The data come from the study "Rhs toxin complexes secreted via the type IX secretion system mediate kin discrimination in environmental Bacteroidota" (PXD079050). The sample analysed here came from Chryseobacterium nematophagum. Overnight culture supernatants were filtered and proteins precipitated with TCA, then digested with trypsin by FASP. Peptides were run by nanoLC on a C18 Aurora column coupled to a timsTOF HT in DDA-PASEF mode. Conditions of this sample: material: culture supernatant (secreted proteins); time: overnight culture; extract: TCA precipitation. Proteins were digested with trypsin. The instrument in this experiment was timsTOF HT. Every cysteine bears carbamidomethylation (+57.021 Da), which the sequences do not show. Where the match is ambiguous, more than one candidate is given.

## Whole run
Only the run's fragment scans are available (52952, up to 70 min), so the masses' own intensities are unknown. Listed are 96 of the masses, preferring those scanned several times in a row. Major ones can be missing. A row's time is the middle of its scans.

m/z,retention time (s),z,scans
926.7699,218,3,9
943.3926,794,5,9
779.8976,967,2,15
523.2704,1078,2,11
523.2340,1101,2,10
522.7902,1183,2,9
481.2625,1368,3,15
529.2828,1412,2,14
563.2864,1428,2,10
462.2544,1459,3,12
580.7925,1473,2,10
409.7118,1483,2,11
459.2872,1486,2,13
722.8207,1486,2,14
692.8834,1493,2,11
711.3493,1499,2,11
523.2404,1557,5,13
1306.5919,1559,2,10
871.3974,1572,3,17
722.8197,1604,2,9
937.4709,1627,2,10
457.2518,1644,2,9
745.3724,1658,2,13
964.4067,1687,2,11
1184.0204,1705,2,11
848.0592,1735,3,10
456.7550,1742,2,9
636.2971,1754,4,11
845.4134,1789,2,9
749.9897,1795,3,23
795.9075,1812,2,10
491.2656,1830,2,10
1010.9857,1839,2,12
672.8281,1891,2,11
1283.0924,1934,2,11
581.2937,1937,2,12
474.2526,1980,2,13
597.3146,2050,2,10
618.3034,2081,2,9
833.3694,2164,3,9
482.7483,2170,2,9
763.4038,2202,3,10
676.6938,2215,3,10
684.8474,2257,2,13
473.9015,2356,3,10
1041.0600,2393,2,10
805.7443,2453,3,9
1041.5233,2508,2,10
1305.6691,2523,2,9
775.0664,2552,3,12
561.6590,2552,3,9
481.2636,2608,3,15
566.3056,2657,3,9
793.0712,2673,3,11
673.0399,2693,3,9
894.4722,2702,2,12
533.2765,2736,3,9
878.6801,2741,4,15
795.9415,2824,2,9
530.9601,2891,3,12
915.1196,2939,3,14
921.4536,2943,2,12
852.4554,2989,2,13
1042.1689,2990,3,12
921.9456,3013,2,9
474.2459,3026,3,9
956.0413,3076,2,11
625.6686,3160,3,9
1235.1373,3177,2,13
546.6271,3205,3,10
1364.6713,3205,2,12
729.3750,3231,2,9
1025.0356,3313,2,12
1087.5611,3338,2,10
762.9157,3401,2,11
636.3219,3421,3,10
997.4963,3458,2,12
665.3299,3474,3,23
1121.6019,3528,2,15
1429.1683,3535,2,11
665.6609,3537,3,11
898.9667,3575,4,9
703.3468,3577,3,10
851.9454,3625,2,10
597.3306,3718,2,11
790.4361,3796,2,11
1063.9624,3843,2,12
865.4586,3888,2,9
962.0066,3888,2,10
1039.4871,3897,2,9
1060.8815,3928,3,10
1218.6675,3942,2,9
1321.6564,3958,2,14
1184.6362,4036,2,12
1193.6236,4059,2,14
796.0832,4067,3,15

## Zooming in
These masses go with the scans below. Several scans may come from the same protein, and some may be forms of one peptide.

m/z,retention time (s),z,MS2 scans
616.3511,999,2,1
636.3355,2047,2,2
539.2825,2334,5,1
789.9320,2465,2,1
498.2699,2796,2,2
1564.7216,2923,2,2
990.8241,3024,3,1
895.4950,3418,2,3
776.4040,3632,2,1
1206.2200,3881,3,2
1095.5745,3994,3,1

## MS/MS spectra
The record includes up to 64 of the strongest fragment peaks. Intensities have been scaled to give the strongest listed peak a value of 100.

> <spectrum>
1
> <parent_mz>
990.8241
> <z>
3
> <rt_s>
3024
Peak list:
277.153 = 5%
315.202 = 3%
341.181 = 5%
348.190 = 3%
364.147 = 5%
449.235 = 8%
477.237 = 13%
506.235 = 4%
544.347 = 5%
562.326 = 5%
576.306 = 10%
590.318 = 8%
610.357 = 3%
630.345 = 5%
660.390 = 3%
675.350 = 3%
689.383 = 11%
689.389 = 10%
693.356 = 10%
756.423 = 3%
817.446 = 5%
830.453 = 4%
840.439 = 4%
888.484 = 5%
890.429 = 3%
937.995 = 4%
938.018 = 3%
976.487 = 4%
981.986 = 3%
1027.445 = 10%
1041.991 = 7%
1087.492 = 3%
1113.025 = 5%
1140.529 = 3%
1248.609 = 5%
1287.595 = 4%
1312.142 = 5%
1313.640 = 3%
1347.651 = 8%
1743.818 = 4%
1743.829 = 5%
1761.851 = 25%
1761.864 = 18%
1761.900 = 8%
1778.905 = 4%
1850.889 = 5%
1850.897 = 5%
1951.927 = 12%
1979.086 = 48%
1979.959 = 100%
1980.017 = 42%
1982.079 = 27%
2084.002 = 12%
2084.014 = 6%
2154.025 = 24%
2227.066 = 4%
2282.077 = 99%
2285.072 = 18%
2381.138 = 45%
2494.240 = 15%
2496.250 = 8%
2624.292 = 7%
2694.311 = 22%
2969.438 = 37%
Proposed peptide: IYAELVGAAMTADAYHMTAPHPDGVGAIK, probability 0.90
From: 3-oxoacyl-[acyl-carrier-protein] synthase 2 (fabF, A0A3M7LFS5)
Annotation: b2 at 277.153 | b3 at 348.190 | b4 at 477.237 | y6 at 544.347 | a5 at 562.326 | b5 at 590.318 | b6 at 689.389 | y8 at 756.423 | b8 at 817.446 | b9 at 888.484 | y17 2+ at 890.429 | y19 2+ at 976.487 | y20 2+ at 1041.991 | y22 2+ at 1113.025 | y26 2+ at 1312.142 | y27 2+ at 1347.651 | y17-H2O at 1761.851 | y18 at 1850.889 | y19 at 1951.927 | y21 at 2154.025 | y23 at 2282.077 | y24 at 2381.138 | y25 at 2494.240 | y27 at 2694.311

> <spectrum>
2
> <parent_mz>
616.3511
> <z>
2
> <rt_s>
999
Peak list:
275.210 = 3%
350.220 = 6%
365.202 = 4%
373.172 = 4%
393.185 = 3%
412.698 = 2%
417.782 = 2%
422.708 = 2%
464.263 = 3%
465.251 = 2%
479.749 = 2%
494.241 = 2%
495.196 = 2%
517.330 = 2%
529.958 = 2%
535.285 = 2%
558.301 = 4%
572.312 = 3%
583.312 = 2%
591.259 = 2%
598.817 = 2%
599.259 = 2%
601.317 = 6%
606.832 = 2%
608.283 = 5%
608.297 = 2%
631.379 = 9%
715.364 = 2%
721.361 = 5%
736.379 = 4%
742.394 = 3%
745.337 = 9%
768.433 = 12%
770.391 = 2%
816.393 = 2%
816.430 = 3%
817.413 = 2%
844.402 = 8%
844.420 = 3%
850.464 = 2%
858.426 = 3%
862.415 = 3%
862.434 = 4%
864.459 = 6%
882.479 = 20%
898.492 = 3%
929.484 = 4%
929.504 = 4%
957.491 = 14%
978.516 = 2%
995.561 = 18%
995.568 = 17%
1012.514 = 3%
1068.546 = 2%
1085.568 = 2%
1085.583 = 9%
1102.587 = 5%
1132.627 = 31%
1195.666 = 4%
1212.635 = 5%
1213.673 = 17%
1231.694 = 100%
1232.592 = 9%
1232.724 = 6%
Proposed peptide: VHLNHNEIKK, probability 0.99
From: 3-oxoacyl-[acyl-carrier-protein] synthase 2 (fabF, A0A3M7LFS5)
Annotation: y2 at 275.210 | b3 at 350.220 | b7 2+ at 422.708 | b4 at 464.263 | int(NHNE) at 495.196 | y4 at 517.330 | y9-NH3 2+ at 558.301 | b5-H2O at 583.312 | b5 at 601.317 | y5 at 631.379 | b6 at 715.364 | y6 at 768.433 | b7 at 844.402 | y7-H2O at 864.459 | y7 at 882.479 | b8 at 957.491 | y8 at 995.561 | b9-NH3 at 1068.546 | b9 at 1085.583 | y9 at 1132.627 | parent at 1231.694

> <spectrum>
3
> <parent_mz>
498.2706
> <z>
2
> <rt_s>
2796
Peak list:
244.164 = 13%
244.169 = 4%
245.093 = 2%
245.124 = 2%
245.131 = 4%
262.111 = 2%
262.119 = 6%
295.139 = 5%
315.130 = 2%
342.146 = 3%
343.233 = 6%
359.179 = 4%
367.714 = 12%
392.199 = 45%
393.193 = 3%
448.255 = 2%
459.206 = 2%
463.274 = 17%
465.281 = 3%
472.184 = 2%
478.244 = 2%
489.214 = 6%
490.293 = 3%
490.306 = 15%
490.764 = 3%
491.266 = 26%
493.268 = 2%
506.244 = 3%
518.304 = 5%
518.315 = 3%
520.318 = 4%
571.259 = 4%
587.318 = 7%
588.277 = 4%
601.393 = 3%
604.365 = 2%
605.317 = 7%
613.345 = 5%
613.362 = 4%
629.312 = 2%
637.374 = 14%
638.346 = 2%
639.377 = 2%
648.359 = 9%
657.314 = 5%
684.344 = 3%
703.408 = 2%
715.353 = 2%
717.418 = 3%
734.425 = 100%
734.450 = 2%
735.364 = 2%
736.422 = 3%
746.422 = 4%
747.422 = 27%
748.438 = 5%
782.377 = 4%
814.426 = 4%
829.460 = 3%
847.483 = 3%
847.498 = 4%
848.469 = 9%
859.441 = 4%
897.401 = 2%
Proposed peptide: FNPFFVPK, probability 0.99
From: 3-oxoacyl-[acyl-carrier-protein] synthase 2 (fabF, A0A3M7LFS5)
Annotation: y2 at 244.164 | b2-NH3 at 245.093 | int(PF) at 245.131 | b2 at 262.119 | b3-NH3 at 342.146 | y3 at 343.233 | y6 2+ at 367.714 | int(PFF) at 392.199 | a4 at 478.244 | b4-NH3 at 489.214 | y4 at 490.306 | int(PFFV) at 491.266 | b4 at 506.244 | y5 at 637.374 | y6 at 734.425 | b6-NH3 at 735.364 | y7 at 848.469

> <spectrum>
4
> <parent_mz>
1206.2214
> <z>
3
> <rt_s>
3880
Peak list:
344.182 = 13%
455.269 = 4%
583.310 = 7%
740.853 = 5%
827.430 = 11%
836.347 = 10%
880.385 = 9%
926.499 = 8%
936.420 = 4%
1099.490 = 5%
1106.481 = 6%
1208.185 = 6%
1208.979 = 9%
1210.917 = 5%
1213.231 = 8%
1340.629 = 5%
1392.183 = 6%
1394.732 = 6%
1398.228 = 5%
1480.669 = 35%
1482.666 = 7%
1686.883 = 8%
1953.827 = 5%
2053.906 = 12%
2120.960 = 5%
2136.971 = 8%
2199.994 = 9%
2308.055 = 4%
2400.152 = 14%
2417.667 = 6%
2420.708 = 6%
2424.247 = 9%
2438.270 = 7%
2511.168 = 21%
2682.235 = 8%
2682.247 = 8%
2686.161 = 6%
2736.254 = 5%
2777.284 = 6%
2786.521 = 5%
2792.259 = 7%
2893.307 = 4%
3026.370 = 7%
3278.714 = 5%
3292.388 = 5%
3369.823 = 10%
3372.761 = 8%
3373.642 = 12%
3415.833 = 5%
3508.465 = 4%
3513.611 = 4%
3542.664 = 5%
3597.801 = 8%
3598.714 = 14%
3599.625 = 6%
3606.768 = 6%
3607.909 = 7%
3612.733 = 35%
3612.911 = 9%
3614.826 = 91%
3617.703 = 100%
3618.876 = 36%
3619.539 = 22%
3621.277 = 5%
Proposed peptide: DTYQQAEVGNPLTFVEESQPGDLAFFENEEGR, probability 0.60; alternatively other, probability 0.40
From: Hydrolase Nlp/P60 (D1632_17655, A0A3M7L7Y4), if the peptide is right
Annotation: y13 2+ at 740.853 | b7 at 836.347 | y7 at 880.385 | b10 at 1106.481 | y13 at 1480.669 | y27-NH3 2+ at 1482.666 | y17 at 1953.827 | b19 at 2136.971 | y19 at 2199.994 | y22 at 2511.168 | y24 at 2682.235 | y26-NH3 at 2893.307

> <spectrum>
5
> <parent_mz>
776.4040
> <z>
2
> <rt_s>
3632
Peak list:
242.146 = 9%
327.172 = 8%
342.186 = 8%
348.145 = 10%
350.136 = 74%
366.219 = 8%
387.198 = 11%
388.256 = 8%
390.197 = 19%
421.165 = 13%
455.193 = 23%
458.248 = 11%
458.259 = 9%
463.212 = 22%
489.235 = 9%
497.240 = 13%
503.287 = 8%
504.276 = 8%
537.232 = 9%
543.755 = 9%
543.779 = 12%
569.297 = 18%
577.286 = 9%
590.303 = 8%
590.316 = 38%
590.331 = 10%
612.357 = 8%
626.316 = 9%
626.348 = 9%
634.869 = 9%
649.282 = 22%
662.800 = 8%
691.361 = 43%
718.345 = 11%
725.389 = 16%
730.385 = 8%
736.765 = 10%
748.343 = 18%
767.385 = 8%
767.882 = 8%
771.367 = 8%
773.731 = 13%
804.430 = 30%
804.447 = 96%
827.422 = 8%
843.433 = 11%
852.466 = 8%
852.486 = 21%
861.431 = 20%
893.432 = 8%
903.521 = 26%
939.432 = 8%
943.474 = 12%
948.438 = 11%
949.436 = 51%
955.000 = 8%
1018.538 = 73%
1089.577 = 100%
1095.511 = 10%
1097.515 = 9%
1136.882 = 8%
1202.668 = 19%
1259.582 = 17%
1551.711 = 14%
Proposed peptide: SFDIADVITSLNEK, probability 0.99
From: Nucleoside triphosphate pyrophosphohydrolase (D1632_05185, A0A3M7LE23)
Annotation: b3 at 350.136 | y3 at 390.197 | b4 at 463.212 | y4 at 503.287 | y5 at 590.316 | b6 at 649.282 | y6 at 691.361 | b7 at 748.343 | parent-H2O 2+ at 767.385 | parent-NH3 2+ at 767.882 | y7 at 804.447 | b8-H2O at 843.433 | b8 at 861.431 | y8 at 903.521 | y9 at 1018.538 | y10 at 1089.577 | y11 at 1202.668
Another precursor seems to contribute: YQYFPMFDWPR, 2+, precursor 775.35. Ions: b3 at 455.193 | y3 at 458.248 | y7 at 948.438 | y8 at 1095.511

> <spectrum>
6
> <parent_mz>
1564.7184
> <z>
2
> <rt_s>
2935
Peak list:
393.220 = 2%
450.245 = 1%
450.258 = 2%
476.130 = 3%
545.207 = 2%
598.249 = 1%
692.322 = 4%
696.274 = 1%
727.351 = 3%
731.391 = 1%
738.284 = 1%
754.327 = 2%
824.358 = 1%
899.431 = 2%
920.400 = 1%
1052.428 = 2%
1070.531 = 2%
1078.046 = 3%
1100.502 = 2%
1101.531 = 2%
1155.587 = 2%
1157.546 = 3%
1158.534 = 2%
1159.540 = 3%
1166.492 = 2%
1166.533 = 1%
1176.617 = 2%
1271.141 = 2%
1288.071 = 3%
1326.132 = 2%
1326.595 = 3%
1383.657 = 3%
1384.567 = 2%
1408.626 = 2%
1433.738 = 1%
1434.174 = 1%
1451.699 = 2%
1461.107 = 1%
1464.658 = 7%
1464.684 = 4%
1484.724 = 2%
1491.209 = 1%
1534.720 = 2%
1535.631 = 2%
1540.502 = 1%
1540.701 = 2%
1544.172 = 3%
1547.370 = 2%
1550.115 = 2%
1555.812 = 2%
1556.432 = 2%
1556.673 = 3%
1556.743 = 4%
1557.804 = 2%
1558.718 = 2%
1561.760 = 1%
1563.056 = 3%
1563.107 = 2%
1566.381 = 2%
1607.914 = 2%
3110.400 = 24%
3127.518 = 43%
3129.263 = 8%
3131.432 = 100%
Proposed peptide: unassigned
Part of the spectrum fits: AEYNTLMNNNSLGQIGSYGSNATNYGFAR, 2+, precursor 1564.22. Ions: y4 at 450.245 | b6 at 692.322 | y6 at 727.351 | y8 at 899.431 | y14 at 1464.658

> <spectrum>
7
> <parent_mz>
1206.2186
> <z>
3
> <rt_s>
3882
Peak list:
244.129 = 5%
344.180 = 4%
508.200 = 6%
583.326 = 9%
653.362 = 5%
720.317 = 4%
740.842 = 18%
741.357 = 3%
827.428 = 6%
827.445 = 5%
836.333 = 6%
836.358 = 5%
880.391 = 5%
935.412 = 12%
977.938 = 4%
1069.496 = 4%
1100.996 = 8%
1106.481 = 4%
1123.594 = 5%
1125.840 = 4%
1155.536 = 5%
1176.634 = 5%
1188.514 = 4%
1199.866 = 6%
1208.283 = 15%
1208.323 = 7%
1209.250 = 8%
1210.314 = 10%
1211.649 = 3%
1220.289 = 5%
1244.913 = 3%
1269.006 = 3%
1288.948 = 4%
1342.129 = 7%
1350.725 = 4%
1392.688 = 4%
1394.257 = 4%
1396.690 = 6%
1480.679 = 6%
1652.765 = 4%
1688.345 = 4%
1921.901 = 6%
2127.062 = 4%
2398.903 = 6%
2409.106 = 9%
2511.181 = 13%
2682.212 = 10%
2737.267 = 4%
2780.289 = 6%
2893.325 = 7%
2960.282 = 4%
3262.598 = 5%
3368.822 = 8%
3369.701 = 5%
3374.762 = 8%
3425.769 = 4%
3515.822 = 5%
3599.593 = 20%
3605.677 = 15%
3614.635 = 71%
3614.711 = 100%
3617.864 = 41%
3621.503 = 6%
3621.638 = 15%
Proposed peptide: DTYQQAEVGNPLTFVEESQPGDLAFFENEEGR, probability 0.60; alternatively other, probability 0.40
From: Hydrolase Nlp/P60 (D1632_17655, A0A3M7L7Y4), if the peptide is right
Annotation: b4 at 508.200 | y13 2+ at 740.842 | b7 at 836.333 | y7 at 880.391 | b8 at 935.412 | b10 at 1106.481 | y13 at 1480.679 | b17 at 1921.901 | y22 at 2511.181 | y24 at 2682.212 | b25 at 2737.267 | y26-NH3 at 2893.325

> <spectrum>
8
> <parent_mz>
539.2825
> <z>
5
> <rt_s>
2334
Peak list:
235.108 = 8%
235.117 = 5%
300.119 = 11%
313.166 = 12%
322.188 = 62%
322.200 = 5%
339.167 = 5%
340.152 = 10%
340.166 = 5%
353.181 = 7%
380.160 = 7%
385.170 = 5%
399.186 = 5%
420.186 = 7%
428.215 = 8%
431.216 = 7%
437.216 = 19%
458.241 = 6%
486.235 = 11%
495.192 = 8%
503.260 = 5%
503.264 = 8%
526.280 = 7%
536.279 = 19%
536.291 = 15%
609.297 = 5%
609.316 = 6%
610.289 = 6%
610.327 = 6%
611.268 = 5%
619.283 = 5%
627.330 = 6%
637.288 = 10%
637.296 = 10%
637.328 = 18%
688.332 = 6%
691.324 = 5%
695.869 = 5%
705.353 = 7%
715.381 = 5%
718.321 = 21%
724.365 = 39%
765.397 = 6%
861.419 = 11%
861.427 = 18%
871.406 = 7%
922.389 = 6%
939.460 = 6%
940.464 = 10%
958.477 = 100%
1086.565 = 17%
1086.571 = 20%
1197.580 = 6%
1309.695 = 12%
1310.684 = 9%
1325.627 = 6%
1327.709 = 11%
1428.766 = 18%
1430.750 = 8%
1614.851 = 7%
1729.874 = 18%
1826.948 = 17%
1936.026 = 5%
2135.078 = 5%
Proposed peptide: no reliable match

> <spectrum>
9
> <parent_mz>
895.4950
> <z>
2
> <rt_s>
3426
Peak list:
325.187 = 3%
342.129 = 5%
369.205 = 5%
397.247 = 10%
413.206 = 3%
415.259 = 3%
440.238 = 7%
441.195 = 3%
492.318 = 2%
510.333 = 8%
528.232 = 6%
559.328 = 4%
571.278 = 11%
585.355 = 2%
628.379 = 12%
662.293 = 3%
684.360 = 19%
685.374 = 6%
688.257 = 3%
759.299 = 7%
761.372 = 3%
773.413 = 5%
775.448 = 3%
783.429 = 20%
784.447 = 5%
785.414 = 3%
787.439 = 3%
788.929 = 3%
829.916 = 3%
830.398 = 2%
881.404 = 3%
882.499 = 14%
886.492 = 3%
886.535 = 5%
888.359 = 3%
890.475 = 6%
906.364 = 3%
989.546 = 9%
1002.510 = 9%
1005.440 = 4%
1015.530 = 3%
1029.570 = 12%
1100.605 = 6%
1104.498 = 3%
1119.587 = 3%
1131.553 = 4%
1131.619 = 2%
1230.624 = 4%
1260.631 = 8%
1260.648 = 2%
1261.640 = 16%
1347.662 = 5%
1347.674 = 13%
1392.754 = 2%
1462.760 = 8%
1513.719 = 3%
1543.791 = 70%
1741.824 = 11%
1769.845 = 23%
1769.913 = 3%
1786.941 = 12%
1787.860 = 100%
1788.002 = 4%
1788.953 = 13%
Proposed peptide: TLLSIGSEVDFPVVASR, probability 0.90
From: Hydrolase Nlp/P60 (D1632_17655, A0A3M7L7Y4)
Annotation: b4-H2O at 397.247 | b4 at 415.259 | b5-H2O at 510.333 | b6 at 585.355 | y6 at 628.379 | y7 at 775.448 | b8-H2O at 783.429 | b9-H2O at 882.499 | parent-H2O 2+ at 886.492 | y8 at 890.475 | y9 at 989.546 | b10 at 1015.530 | y14 at 1462.760

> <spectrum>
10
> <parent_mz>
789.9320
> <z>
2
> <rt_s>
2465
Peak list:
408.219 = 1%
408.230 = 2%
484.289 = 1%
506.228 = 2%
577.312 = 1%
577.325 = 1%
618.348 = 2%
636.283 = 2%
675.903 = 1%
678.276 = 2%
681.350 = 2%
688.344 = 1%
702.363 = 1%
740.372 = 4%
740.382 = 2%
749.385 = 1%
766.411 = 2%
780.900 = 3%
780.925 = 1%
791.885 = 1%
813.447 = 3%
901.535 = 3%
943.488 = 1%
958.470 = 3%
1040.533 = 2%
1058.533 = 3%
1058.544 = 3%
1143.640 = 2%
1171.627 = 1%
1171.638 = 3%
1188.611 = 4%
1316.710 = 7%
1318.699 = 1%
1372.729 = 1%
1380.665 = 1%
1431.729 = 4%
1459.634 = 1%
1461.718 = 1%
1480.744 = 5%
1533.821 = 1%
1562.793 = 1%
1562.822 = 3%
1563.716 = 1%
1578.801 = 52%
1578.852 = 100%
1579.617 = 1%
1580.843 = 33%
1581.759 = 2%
Proposed peptide: VRIDTLDSTGIFNK, probability 0.90
From: Hydrolase Nlp/P60 (D1632_17655, A0A3M7L7Y4)
Annotation: y3 at 408.219 | b4 at 484.289 | b11-H2O 2+ at 577.312 | y13 2+ at 740.382 | y7-NH3 at 749.385 | y7 at 766.411 | parent-H2O 2+ at 780.925 | b7 at 813.447 | b10-H2O at 1040.533 | b10 at 1058.544 | a11 at 1143.640 | b11 at 1171.627 | b12 at 1318.699 | parent at 1578.852

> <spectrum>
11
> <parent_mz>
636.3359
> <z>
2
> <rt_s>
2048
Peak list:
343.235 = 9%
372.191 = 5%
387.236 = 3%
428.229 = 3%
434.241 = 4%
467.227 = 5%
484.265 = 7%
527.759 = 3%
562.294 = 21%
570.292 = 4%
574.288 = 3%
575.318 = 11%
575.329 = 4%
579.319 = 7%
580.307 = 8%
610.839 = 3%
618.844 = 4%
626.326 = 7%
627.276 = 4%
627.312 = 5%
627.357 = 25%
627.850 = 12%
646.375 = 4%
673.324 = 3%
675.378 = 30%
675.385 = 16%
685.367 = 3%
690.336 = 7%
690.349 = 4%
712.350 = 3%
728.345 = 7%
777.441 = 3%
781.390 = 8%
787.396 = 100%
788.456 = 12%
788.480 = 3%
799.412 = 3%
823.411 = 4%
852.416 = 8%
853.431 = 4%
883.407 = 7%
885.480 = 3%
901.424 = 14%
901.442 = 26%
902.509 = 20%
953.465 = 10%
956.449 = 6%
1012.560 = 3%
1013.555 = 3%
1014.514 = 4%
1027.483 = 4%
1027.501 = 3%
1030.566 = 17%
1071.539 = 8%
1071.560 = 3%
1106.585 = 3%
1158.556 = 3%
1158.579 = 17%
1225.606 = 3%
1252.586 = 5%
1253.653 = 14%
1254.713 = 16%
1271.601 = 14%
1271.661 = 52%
Proposed peptide: ISGINPDSALER, probability 0.99
From: Nucleoside triphosphate pyrophosphohydrolase (D1632_05185, A0A3M7LE23)
Annotation: int(SGIN) at 372.191 | y10-NH3 2+ at 527.759 | y5 at 575.318 | y6-NH3 at 673.324 | y6 at 690.336 | y7 at 787.396 | y8 at 901.442 | y9 at 1014.514 | y10 at 1071.539 | y11 at 1158.579 | parent at 1271.661

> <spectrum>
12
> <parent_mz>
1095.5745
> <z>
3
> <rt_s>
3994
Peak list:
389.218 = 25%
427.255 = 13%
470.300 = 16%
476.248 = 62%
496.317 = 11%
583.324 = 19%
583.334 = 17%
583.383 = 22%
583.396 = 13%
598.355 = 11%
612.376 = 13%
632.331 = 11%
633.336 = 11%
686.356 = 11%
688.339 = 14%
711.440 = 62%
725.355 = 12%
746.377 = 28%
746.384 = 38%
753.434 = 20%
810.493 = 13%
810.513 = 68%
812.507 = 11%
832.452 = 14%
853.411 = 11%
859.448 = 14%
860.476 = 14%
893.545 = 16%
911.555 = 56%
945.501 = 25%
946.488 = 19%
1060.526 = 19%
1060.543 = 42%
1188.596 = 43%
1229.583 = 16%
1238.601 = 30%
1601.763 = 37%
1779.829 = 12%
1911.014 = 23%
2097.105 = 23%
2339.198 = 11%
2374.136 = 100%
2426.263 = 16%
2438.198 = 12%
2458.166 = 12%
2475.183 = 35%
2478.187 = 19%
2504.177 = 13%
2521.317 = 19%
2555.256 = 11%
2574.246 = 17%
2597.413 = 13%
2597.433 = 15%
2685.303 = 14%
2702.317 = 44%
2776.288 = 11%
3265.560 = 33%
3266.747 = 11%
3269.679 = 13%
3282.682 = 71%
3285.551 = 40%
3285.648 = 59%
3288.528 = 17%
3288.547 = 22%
Proposed peptide: VVITGLGAVTPLGNNVEEFWQNSINGVSGANK, probability 0.90
From: 3-oxoacyl-[acyl-carrier-protein] synthase 2 (fabF, A0A3M7LFS5)
Annotation: y4 at 389.218 | b5 at 470.300 | y5 at 476.248 | b6 at 583.383 | y7 at 632.331 | b8 at 711.440 | y8 at 746.377 | b9 at 810.513 | y9 at 859.448 | b10-H2O at 893.545 | b10 at 911.555 | y10 at 946.488 | y11 at 1060.543 | y12 at 1188.596 | y23-NH3 2+ at 1229.583 | y16 at 1779.829 | b19 at 1911.014 | b20 at 2097.105 | b22 at 2339.198 | y22 at 2374.136 | b23 at 2426.263 | y23-NH3 at 2458.166 | y23 at 2475.183 | b24-H2O at 2521.317 | y24 at 2574.246 | y26-NH3 at 2685.303 | y26 at 2702.317

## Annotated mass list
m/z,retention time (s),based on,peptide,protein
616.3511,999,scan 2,VHLNHNEIKK,fabF
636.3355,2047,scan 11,ISGINPDSALER,Nucleoside triphosphate pyrophosphohydrolase (A0A3M7LE23)
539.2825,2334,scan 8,unknown,-
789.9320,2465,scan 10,VRIDTLDSTGIFNK,Hydrolase Nlp/P60 (A0A3M7L7Y4)
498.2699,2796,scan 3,FNPFFVPK,fabF
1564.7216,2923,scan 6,unknown,-
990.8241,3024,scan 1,IYAELVGAAMTADAYHMTAPHPDGVGAIK,fabF
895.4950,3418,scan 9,TLLSIGSEVDFPVVASR,Hydrolase Nlp/P60 (A0A3M7L7Y4)
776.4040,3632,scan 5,SFDIADVITSLNEK,Nucleoside triphosphate pyrophosphohydrolase (A0A3M7LE23)
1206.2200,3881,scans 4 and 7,DTYQQAEVGNPLTFVEESQPGDLAFFENEEGR (uncertain),"Hydrolase Nlp/P60 (A0A3M7L7Y4), if the peptide is right"
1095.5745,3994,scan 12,VVITGLGAVTPLGNNVEEFWQNSINGVSGANK,fabF

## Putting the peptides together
- Scans 1, 2, 3 and 12: 4 peptides of 3-oxoacyl-[acyl-carrier-protein] synthase 2 (fabF, A0A3M7LFS5). These scans cover residues 4-35, 59-68, 129-136 and 253-281 of its 414 residues.
- Scans 5 and 11: 2 peptides of Nucleoside triphosphate pyrophosphohydrolase (D1632_05185, A0A3M7LE23). These scans cover residues 82-95 and 202-213 of its 255 residues.
- Scans 9 and 10: 2 peptides of Hydrolase Nlp/P60 (D1632_17655, A0A3M7L7Y4). These scans cover residues 91-107 and 209-222 of its 239 residues. Scans 4 and 7 may belong here too.